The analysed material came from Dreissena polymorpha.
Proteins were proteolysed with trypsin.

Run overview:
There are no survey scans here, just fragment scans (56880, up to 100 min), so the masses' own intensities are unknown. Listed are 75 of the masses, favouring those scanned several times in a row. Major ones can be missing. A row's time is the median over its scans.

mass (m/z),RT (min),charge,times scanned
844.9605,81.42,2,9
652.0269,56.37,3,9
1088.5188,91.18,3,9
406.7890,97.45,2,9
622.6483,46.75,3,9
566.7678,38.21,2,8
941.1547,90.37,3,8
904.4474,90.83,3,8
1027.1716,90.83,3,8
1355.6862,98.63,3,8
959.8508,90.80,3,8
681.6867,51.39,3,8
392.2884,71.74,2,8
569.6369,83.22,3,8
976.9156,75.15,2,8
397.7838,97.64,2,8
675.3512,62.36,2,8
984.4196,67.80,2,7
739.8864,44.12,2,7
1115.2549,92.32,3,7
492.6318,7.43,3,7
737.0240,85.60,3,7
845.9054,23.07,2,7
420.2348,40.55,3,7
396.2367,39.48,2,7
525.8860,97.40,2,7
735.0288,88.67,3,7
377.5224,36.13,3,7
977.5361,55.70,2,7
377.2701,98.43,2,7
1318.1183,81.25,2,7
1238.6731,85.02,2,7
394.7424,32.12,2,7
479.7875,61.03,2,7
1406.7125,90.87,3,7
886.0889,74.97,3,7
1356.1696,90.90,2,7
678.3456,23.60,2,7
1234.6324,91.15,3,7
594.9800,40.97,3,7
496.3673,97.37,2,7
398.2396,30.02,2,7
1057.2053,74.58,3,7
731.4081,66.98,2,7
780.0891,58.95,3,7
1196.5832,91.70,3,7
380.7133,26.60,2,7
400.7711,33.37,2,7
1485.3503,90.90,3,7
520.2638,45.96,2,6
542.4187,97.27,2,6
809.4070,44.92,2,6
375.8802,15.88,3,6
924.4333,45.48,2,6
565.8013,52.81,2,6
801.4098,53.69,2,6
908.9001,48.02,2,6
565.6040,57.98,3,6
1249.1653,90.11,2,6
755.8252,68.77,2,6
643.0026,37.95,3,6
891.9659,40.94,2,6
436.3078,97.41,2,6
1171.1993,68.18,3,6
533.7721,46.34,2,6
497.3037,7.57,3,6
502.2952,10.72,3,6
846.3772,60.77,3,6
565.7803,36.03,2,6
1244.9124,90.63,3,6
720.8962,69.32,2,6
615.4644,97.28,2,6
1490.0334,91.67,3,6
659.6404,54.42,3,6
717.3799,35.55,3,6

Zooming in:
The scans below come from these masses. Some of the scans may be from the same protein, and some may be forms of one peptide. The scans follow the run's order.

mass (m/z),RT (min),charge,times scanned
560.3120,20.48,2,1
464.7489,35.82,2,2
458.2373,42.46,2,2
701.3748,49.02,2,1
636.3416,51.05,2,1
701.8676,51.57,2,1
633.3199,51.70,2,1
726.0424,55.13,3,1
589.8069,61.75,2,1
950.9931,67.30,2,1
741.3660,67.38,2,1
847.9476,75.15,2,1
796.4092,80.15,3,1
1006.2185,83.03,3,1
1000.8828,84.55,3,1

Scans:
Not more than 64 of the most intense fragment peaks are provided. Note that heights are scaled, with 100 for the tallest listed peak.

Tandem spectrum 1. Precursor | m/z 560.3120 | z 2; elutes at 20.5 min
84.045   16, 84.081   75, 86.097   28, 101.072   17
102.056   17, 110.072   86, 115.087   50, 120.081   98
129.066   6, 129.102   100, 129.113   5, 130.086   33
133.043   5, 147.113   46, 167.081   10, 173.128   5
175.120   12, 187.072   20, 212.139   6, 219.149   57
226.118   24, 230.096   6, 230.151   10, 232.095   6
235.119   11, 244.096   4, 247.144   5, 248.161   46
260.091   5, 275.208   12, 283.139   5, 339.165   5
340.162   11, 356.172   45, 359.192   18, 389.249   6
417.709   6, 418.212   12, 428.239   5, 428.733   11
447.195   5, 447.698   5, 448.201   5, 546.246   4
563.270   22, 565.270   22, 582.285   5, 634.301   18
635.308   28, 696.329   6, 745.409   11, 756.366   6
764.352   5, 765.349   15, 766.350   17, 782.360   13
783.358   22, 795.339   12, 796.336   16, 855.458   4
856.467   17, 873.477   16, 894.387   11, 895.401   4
Call: FVQNELNKK (likely)
Identified fragments: 147.11 is y_1 | 275.21 is y_2 | 389.25 is y_3 | 745.41 is y_6 | 873.48 is y_7 | 247.14 is b_2 | 129.10 is y_1-H2O | 130.09 is y_1-NH3 | 855.46 is y_7-H2O | 856.47 is y_7-NH3 | 428.24 is y_7-H2O++ | 428.73 is y_7-NH3++ | 219.15 is a_2 | 84.05 is imm(E-H2O) | 84.08 is imm(K-NH3) | 86.10 is imm(L/I) | 101.07 is imm(Q) | 102.06 is imm(E) | 120.08 is imm(F)

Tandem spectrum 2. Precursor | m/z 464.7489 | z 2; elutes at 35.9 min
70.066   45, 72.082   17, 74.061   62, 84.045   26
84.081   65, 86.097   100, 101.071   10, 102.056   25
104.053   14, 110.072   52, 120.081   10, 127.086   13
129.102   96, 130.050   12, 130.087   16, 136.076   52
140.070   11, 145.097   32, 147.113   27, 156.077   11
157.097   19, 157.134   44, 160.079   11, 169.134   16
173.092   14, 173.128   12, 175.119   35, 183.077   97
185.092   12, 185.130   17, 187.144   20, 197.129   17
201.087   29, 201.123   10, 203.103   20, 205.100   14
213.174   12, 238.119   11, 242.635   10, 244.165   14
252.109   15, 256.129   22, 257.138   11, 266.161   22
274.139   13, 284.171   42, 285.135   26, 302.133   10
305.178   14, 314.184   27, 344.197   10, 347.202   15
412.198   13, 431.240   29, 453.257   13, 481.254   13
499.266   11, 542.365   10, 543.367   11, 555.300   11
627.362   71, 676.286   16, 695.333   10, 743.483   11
Call: (ac)-SATPVFHK (near certain)
Identified fragments: 147.11 is y_1 | 284.17 is y_2 | 431.24 is y_3 | 627.36 is y_5 | 314.18 is y_5++ | 130.05 is b_1 | 201.09 is b_2 | 302.13 is b_3 | 129.10 is y_1-H2O | 130.09 is y_1-NH3 | 266.16 is y_2-H2O | 183.08 is b_2-H2O | 102.06 is a_1 | 173.09 is a_2 | 274.14 is a_3 | 344.20 is PVF internal | 481.25 is PVFH internal | 70.07 is imm(P) | 72.08 is imm(V) | 74.06 is imm(T) | 84.08 is imm(K-NH3) | 110.07 is imm(H) | 120.08 is imm(F)

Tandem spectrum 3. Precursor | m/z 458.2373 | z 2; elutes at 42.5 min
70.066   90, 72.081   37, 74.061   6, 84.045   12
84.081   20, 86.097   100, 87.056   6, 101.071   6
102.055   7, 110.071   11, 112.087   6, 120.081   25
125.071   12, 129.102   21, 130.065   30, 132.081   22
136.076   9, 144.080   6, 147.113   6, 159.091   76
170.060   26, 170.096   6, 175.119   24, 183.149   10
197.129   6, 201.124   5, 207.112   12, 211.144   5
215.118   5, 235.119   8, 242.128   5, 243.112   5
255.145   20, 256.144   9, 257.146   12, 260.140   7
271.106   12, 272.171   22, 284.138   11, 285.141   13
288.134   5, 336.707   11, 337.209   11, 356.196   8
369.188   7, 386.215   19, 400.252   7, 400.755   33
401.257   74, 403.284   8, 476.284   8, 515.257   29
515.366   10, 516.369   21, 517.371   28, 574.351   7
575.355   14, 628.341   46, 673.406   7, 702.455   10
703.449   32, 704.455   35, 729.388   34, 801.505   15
Call: WTIENPR (near certain)
Identified fragments: 175.12 is y_1 | 272.17 is y_2 | 386.22 is y_3 | 515.26 is y_4 | 628.34 is y_5 | 729.39 is y_6 | 288.13 is b_2 | 255.15 is y_2-NH3 | 369.19 is y_3-NH3 | 356.20 is y_6-H2O++ | 260.14 is a_2 | 70.07 is imm(P) | 74.06 is imm(T) | 84.05 is imm(E-H2O) | 86.10 is imm(L/I) | 87.06 is imm(N) | 102.06 is imm(E) | 112.09 is imm(R-NH3) | 159.09 is imm(W)

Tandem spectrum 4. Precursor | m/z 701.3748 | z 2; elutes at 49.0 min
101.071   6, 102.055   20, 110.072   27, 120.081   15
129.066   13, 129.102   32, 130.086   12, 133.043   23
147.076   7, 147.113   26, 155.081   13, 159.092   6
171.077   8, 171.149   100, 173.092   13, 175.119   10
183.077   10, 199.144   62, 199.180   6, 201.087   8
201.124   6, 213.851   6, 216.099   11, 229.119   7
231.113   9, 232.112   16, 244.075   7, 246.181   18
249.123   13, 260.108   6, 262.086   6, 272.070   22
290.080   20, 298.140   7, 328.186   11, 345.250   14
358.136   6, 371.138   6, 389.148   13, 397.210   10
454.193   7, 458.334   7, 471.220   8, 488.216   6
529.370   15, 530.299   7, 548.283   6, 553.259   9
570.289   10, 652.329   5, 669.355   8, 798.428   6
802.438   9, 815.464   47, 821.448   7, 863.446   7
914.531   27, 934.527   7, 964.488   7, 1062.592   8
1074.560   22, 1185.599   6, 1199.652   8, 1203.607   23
Call: VVEC(cam)VNGDALVVK (near certain)
Identified fragments: 147.11 is y_1 | 246.18 is y_2 | 345.25 is y_3 | 458.33 is y_4 | 529.37 is y_5 | 815.46 is y_8 | 914.53 is y_9 | 1074.56 is y_10 | 1203.61 is y_11 | 199.14 is b_2 | 328.19 is b_3 | 488.22 is b_4 | 129.10 is y_1-H2O | 130.09 is y_1-NH3 | 798.43 is y_8-NH3 | 1185.60 is y_11-H2O | 171.15 is a_2 | 201.12 is VE-CO internal | 229.12 is VE internal | 232.11 is C(cam)V-CO internal | 260.11 is C(cam)V internal | 262.09 is EC(cam)-CO internal | 272.07 is EC(cam)-H2O internal | 290.08 is EC(cam) internal | 358.14 is NGDA internal | 371.14 is VEC(cam)-H2O internal | 389.15 is VEC(cam) internal | 102.06 is imm(E) | 133.04 is imm(C(cam))

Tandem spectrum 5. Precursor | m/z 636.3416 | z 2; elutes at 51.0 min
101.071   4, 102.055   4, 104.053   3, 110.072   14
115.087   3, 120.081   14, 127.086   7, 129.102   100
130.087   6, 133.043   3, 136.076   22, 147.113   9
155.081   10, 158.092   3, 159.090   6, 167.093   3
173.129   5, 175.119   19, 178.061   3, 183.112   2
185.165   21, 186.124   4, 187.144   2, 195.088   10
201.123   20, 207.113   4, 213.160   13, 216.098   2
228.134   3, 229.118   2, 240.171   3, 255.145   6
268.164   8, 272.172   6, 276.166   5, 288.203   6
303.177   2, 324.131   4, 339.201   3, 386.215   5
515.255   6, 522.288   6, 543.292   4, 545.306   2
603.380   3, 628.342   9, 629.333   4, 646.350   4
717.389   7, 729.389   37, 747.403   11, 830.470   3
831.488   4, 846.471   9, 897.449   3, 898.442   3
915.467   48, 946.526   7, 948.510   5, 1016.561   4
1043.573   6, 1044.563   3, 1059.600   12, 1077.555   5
Against scan 3, the neutral mass is about 356.21 Da heavier. Shared peaks include scan 3's y_1, y_2, y_3, y_4, y_5 and y_6.
Call: DIKWTIENPR (near certain)
Identified fragments: 175.12 is y_1 | 272.17 is y_2 | 386.22 is y_3 | 515.26 is y_4 | 628.34 is y_5 | 729.39 is y_6 | 915.47 is y_7 | 1043.57 is y_8 | 522.29 is y_8++ | 229.12 is b_2 | 543.29 is b_4 | 158.09 is y_1-NH3 | 255.15 is y_2-NH3 | 897.45 is y_7-H2O | 898.44 is y_7-NH3 | 339.20 is b_3-H2O | 201.12 is a_2 | 102.06 is imm(E) | 159.09 is imm(W)

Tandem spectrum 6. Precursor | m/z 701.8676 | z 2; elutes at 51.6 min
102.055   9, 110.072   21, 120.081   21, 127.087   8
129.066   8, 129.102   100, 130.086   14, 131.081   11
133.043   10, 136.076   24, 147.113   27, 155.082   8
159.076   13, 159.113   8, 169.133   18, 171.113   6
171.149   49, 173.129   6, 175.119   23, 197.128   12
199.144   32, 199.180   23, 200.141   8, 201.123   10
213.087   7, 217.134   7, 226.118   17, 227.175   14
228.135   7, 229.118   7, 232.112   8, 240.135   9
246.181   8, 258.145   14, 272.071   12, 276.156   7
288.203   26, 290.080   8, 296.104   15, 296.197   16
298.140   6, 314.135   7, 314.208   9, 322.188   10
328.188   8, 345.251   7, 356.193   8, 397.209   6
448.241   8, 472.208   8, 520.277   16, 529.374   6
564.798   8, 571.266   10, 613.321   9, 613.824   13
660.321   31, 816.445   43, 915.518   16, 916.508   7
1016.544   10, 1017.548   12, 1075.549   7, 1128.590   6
Against scan 4, the neutral mass is about 0.99 Da heavier. Recurring here: scan 4's b_2, b_3, y_1, y_2, y_3 and y_5. Shifted by that mass: scan 4's y_8 to 816.45, y_9 to 915.52, y_10 to 1075.55.
Call: VVEC(cam)VN(deam)GDALVVK (very likely)
Identified fragments: 147.11 is y_1 | 246.18 is y_2 | 345.25 is y_3 | 529.37 is y_5 | 816.45 is y_8 | 915.52 is y_9 | 1075.55 is y_10 | 199.14 is b_2 | 328.19 is b_3 | 129.10 is y_1-H2O | 130.09 is y_1-NH3 | 171.15 is a_2 | 102.06 is imm(E) | 133.04 is imm(C(cam))

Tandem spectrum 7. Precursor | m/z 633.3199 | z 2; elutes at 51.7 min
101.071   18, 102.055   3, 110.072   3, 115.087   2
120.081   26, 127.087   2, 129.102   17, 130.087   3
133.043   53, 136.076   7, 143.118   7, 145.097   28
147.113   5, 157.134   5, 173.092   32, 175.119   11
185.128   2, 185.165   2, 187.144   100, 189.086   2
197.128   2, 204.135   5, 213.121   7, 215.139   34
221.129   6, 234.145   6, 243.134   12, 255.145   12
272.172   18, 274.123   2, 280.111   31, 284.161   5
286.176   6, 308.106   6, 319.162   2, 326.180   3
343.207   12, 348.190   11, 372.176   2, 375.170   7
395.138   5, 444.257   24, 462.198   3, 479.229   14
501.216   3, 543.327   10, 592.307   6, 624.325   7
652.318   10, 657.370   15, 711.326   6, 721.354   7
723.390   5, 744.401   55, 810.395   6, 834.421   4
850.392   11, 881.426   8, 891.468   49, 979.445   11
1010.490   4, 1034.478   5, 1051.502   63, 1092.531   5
Call: TLC(cam)FSNVTAPR (near certain)
Identified fragments: 175.12 is y_1 | 272.17 is y_2 | 343.21 is y_3 | 444.26 is y_4 | 543.33 is y_5 | 657.37 is y_6 | 744.40 is y_7 | 891.47 is y_8 | 1051.50 is y_9 | 215.14 is b_2 | 375.17 is b_3 | 255.15 is y_2-NH3 | 326.18 is y_3-NH3 | 1034.48 is y_9-NH3 | 197.13 is b_2-H2O | 187.14 is a_2 | 145.10 is TA-CO internal | 173.09 is TA internal | 274.12 is LC(cam) internal | 280.11 is C(cam)F-CO internal | 308.11 is C(cam)F internal | 395.14 is C(cam)FS internal | 120.08 is imm(F) | 133.04 is imm(C(cam))

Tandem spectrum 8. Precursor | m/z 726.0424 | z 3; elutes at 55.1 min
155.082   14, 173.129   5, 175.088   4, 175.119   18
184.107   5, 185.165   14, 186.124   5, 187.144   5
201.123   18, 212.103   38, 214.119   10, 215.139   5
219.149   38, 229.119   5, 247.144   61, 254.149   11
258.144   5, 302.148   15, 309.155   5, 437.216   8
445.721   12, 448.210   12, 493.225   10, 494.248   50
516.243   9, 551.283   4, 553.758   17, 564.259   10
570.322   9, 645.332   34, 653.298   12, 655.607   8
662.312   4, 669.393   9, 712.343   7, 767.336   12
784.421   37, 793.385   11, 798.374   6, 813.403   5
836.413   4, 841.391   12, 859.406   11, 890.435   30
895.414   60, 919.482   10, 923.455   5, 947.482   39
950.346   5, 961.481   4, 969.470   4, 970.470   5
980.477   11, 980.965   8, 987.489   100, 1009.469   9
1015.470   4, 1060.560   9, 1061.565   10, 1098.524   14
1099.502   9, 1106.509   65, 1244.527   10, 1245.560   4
Call: KVNVEVDYIQPPNQGFAEK with an M+1 precursor (near certain)
Identified fragments: 551.28 is y_5 | 793.39 is y_7 | 890.44 is y_8 | 445.72 is y_8++ | 987.49 is y_9 | 494.25 is y_9++ | 570.32 is b_5 | 669.39 is b_6 | 784.42 is b_7 | 947.48 is b_8 | 1060.56 is b_9 | 258.14 is y_2-H2O | 662.31 is y_6-NH3 | 969.47 is y_9-H2O | 970.47 is y_9-NH3 | 1098.52 is y_10-NH3 | 859.41 is y_15-NH3++ | 919.48 is a_8 | 309.16 is PPN internal | 437.22 is QPPN internal | 1061.57 is b_9 isotope

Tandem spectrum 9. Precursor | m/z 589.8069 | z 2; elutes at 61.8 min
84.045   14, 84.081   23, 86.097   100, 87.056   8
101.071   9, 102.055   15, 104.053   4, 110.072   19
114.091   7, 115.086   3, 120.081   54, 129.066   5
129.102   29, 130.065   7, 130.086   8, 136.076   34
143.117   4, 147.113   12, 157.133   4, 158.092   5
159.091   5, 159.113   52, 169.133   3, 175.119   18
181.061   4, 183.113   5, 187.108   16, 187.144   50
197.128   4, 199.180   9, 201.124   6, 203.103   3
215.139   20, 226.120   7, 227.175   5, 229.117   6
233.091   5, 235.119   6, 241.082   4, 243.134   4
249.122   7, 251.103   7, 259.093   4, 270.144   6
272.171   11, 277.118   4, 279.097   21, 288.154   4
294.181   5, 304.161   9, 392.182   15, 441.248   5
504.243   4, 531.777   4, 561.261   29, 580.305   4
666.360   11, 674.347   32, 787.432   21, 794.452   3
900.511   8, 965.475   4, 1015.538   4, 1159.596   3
Call: YDILLGAEER (near certain)
Identified fragments: 175.12 is y_1 | 304.16 is y_2 | 504.24 is y_4 | 561.26 is y_5 | 674.35 is y_6 | 787.43 is y_7 | 900.51 is y_8 | 1015.54 is y_9 | 279.10 is b_2 | 392.18 is b_3 | 158.09 is y_1-NH3 | 251.10 is a_2 | 84.05 is imm(E-H2O) | 86.10 is imm(L/I) | 102.06 is imm(E) | 136.08 is imm(Y)

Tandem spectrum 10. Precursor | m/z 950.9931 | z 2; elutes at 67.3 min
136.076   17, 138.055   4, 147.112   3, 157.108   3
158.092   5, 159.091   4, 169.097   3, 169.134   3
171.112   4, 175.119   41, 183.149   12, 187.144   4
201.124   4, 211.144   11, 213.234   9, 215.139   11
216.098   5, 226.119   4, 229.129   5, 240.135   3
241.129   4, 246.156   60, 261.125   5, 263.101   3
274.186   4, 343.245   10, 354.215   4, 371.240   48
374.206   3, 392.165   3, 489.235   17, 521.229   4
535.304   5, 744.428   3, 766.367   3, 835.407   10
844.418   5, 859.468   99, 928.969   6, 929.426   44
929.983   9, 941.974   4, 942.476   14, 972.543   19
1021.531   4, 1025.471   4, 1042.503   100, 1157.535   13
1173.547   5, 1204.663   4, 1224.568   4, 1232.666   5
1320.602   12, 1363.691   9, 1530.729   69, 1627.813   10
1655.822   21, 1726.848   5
Call: ITRPLYDIPYMYEAR (very likely)
Identified fragments: 175.12 is y_1 | 246.16 is y_2 | 929.43 is y_7 | 1042.50 is y_8 | 1157.54 is y_9 | 1320.60 is y_10 | 1530.73 is y_12 | 215.14 is b_2 | 371.24 is b_3 | 859.47 is b_7 | 972.54 is b_8 | 535.30 is b_9++ | 1232.67 is b_10 | 1655.82 is b_13 | 1726.85 is b_14 | 157.11 is y_1-H2O | 158.09 is y_1-NH3 | 229.13 is y_2-NH3 | 521.23 is y_4-NH3 | 1025.47 is y_8-NH3 | 835.41 is y_13-NH3++ | 354.22 is b_3-NH3 | 187.14 is a_2 | 343.25 is a_3 | 1627.81 is a_13 | 941.97 is parent-H2O++ | 942.48 is parent-NH3++ | 183.15 is PL-CO internal | 211.14 is PL internal | 261.13 is PY internal | 374.21 is PLY internal | 392.17 is PYM internal | 489.24 is PLYD internal | 136.08 is imm(Y)

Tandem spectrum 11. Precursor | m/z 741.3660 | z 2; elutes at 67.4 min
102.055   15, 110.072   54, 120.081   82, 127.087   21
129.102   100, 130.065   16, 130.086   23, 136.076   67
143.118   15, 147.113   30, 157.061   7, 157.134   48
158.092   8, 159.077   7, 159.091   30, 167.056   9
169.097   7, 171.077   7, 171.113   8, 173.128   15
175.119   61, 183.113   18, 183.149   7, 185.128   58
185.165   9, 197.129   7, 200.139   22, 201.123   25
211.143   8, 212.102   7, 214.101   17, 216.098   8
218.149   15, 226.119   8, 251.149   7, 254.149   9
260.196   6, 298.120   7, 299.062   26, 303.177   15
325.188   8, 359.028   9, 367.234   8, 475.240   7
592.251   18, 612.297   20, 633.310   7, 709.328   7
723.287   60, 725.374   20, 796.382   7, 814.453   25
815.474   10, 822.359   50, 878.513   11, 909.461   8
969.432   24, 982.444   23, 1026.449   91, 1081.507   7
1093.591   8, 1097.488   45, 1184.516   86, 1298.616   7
Call: ALISAGFVMC(cam)EQR (near certain)
Identified fragments: 175.12 is y_1 | 303.18 is y_2 | 592.25 is y_4 | 723.29 is y_5 | 822.36 is y_6 | 969.43 is y_7 | 1026.45 is y_8 | 1097.49 is y_9 | 1184.52 is y_10 | 185.13 is b_2 | 158.09 is y_1-NH3 | 367.23 is b_4-H2O | 157.13 is a_2 | 159.08 is SA internal | 173.13 is IS-CO internal | 183.11 is IS-H2O internal | 201.12 is IS internal | 216.10 is SAG internal | 102.06 is imm(E) | 120.08 is imm(F)

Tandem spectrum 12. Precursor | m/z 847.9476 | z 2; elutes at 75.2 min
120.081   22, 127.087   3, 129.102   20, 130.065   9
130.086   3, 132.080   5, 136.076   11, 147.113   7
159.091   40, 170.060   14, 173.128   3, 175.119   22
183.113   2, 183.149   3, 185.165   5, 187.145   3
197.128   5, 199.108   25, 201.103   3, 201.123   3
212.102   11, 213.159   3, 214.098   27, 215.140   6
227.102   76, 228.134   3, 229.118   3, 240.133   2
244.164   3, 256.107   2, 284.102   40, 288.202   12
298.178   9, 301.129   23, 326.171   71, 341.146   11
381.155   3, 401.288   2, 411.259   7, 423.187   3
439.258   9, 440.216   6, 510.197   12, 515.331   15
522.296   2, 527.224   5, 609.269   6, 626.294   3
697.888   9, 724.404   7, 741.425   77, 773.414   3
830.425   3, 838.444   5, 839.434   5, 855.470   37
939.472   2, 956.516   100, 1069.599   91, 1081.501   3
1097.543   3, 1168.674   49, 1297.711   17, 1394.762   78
Call: WNPEVITNPENIIR (near certain)
Identified fragments: 175.12 is y_1 | 288.20 is y_2 | 401.29 is y_3 | 515.33 is y_4 | 741.43 is y_6 | 855.47 is y_7 | 956.52 is y_8 | 1069.60 is y_9 | 1168.67 is y_10 | 1297.71 is y_11 | 1394.76 is y_12 | 697.89 is y_12++ | 301.13 is b_2 | 527.22 is b_4 | 626.29 is b_5 | 724.40 is y_6-NH3 | 838.44 is y_7-NH3 | 284.10 is b_2-NH3 | 381.16 is b_3-NH3 | 510.20 is b_4-NH3 | 609.27 is b_5-NH3 | 839.43 is parent-NH3++ | 185.17 is VI-CO internal | 187.15 is IT-CO internal | 197.13 is IT-H2O internal | 199.11 is PE-CO internal | 201.12 is EV-CO internal | 212.10 is NP internal | 213.16 is VI internal | 215.14 is IT internal | 227.10 is PE internal | 228.13 is NI internal | 229.12 is EV internal | 326.17 is PEV internal | 341.15 is NPE internal | 439.26 is PEVI internal | 440.22 is NPEV internal | 159.09 is imm(W)

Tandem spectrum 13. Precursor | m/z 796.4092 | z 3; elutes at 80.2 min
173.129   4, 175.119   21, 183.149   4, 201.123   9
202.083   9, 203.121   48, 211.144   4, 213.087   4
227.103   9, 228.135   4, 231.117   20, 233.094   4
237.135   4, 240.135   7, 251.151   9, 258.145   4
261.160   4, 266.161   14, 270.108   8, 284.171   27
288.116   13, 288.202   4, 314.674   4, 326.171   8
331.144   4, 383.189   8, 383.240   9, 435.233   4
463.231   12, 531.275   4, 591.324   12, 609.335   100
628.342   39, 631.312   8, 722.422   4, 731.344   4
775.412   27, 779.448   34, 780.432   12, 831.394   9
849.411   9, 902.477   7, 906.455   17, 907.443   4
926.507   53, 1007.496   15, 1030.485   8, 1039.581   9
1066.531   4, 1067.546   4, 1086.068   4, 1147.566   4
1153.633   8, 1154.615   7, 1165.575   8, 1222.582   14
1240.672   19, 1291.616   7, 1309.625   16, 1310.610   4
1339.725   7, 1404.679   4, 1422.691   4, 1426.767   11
Call: VMTGELGC(cam)LSVSNIFGIPEVHK (near certain)
Identified fragments: 284.17 is y_2 | 383.24 is y_3 | 609.34 is y_5 | 722.42 is y_6 | 779.45 is y_7 | 926.51 is y_8 | 1039.58 is y_9 | 1153.63 is y_10 | 1240.67 is y_11 | 1339.73 is y_12 | 1426.77 is y_13 | 231.12 is b_2 | 631.31 is b_6 | 1147.57 is b_11 | 266.16 is y_2-H2O | 591.32 is y_5-H2O | 1030.49 is b_10-H2O | 203.12 is a_2 | 173.13 is LS-CO internal | 183.15 is IP-CO internal | 201.12 is LS internal | 202.08 is SN internal | 211.14 is IP internal | 227.10 is PE internal | 228.14 is NI internal | 233.09 is MT internal | 237.14 is VH internal | 261.16 is IF internal | 326.17 is PEV internal | 331.14 is LGC(cam) internal | 463.23 is PEVH internal

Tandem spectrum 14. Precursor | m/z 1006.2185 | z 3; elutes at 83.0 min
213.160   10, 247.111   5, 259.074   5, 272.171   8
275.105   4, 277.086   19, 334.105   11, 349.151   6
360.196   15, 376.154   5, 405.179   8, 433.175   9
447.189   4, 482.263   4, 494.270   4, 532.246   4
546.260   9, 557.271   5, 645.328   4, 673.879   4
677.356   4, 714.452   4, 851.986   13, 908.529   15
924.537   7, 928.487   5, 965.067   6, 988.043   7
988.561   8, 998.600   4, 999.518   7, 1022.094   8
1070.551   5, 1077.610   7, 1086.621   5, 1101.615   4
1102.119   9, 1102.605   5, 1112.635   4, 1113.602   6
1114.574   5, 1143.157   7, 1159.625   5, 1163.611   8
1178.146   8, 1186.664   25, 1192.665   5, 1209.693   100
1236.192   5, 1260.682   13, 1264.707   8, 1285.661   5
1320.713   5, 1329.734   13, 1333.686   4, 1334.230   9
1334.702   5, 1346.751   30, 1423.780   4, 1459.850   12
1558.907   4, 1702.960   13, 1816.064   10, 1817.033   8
Call: IVM(ox)EGVSNQNILGSVLHPNGNIAELLLR (near certain)
Identified fragments: 714.45 is y_6 | 998.60 is y_9 | 1112.64 is y_10 | 1209.69 is y_11 | 1346.75 is y_12 | 673.88 is y_12++ | 1459.85 is y_13 | 1558.91 is y_14 | 1702.96 is y_16 | 851.99 is y_16++ | 1816.06 is y_17 | 908.53 is y_17++ | 965.07 is y_18++ | 1022.09 is y_19++ | 1143.16 is y_21++ | 1186.66 is y_22++ | 1236.19 is y_23++ | 1264.71 is y_24++ | 213.16 is b_2 | 360.20 is b_3 | 546.26 is b_5 | 645.33 is b_6 | 1192.67 is y_11-NH3 | 1329.73 is y_12-NH3 | 1077.61 is y_20-NH3++ | 1178.15 is y_22-NH3++ | 1320.71 is y_25-NH3++ | 482.26 is b_5-CH4SO | 247.11 is VM(ox) internal | 259.07 is M(ox)E-H2O internal | 277.09 is M(ox)E internal | 334.11 is M(ox)EG internal | 376.15 is VM(ox)E internal | 433.18 is VM(ox)EG internal

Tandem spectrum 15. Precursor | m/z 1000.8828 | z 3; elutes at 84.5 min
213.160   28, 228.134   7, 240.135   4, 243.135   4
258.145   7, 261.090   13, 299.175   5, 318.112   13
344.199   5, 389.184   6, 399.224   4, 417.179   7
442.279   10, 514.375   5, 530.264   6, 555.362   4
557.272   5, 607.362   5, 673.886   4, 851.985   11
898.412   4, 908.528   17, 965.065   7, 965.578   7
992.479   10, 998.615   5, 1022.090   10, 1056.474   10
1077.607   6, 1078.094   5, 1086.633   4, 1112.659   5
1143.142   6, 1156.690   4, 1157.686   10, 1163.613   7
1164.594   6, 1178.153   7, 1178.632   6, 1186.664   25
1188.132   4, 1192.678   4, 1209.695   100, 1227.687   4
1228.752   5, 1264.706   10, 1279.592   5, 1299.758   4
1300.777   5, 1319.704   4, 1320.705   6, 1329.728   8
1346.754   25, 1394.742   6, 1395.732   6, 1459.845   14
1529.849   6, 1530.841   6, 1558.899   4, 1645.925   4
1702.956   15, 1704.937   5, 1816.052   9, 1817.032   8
Against scan 14, this peptide measures about 16.01 Da lighter. Recurring here: scan 14's y_16++, y_17, y_17++, y_18++, y_19++, y_21++, y_22++ and y_24++. Shifted by that mass: scan 14's b_5 to 530.26.
Call: IVMEGVSNQNILGSVLHPNGNIAELLLR (near certain)
Identified fragments: 514.38 is y_4 | 998.62 is y_9 | 1112.66 is y_10 | 1209.70 is y_11 | 1346.75 is y_12 | 673.89 is y_12++ | 1459.85 is y_13 | 1558.90 is y_14 | 1645.93 is y_15 | 1702.96 is y_16 | 851.99 is y_16++ | 1816.05 is y_17 | 908.53 is y_17++ | 965.07 is y_18++ | 1022.09 is y_19++ | 1143.14 is y_21++ | 1186.66 is y_22++ | 1264.71 is y_24++ | 1394.74 is y_26++ | 213.16 is b_2 | 344.20 is b_3 | 530.26 is b_5 | 1192.68 is y_11-NH3 | 1329.73 is y_12-NH3 | 1077.61 is y_20-NH3++ | 1178.15 is y_22-NH3++ | 1227.69 is y_23-NH3++ | 1320.71 is y_25-NH3++ | 228.13 is NI internal | 243.14 is EL internal | 261.09 is ME internal | 318.11 is MEG internal | 417.18 is VMEG internal
Probably co-isolated: SVAIVTEAAGGGAFLVLPLGR (2+), giving 258.15 is b_3 | 442.28 is y_4 | 555.36 is y_5 | 1156.69 is y_12

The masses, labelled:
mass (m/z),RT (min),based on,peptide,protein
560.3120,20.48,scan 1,FVQNELNKK (uncertain),"NADPH-dependent FMN reductase-like domain-containing protein (A0A9D4DAF2), if the peptide is right"
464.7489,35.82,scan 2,(ac)-SATPVFHK,Staphylococcal nuclease domain-containing protein 1 (A0A9D4CJC2)
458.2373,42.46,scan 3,WTIENPR,Staphylococcal nuclease domain-containing protein 1 (A0A9D4CJC2)
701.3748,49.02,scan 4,VVEC(cam)VNGDALVVK,Staphylococcal nuclease domain-containing protein 1 (A0A9D4CJC2)
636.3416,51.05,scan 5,DIKWTIENPR,Staphylococcal nuclease domain-containing protein 1 (A0A9D4CJC2)
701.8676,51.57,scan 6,VVEC(cam)VN(deam)GDALVVK,Staphylococcal nuclease domain-containing protein 1 (A0A9D4CJC2)
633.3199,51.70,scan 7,TLC(cam)FSNVTAPR,Staphylococcal nuclease domain-containing protein 1 (A0A9D4CJC2)
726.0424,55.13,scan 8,KVNVEVDYIQPPNQGFAEK with an M+1 precursor,Staphylococcal nuclease domain-containing protein 1 (A0A9D4CJC2)
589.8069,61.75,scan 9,YDILLGAEER,Staphylococcal nuclease domain-containing protein 1 (A0A9D4CJC2)
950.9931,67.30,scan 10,ITRPLYDIPYMYEAR,Staphylococcal nuclease domain-containing protein 1 (A0A9D4CJC2)
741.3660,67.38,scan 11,ALISAGFVMC(cam)EQR,Staphylococcal nuclease domain-containing protein 1 (A0A9D4CJC2)
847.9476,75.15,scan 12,WNPEVITNPENIIR,Staphylococcal nuclease domain-containing protein 1 (A0A9D4CJC2)
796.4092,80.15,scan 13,VMTGELGC(cam)LSVSNIFGIPEVHK,NADPH-dependent FMN reductase-like domain-containing protein (A0A9D4DAF2)
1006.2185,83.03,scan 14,IVM(ox)EGVSNQNILGSVLHPNGNIAELLLR,Staphylococcal nuclease domain-containing protein 1 (A0A9D4CJC2)
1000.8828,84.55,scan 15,IVMEGVSNQNILGSVLHPNGNIAELLLR,Staphylococcal nuclease domain-containing protein 1 (A0A9D4CJC2)

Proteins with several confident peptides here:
- Scans 2, 3, 4, 5, 6, 7, 8, 9, 10, 11, 12, 14 and 15: 11 peptides of Staphylococcal nuclease domain-containing protein 1 (DPMN_051193, A0A9D4CJC2). These scans cover residues 2-9, 36-46, 157-180, 259-286, 345-357, 392-406, 417-435, 473-482 and 848-860 of its 907 residues.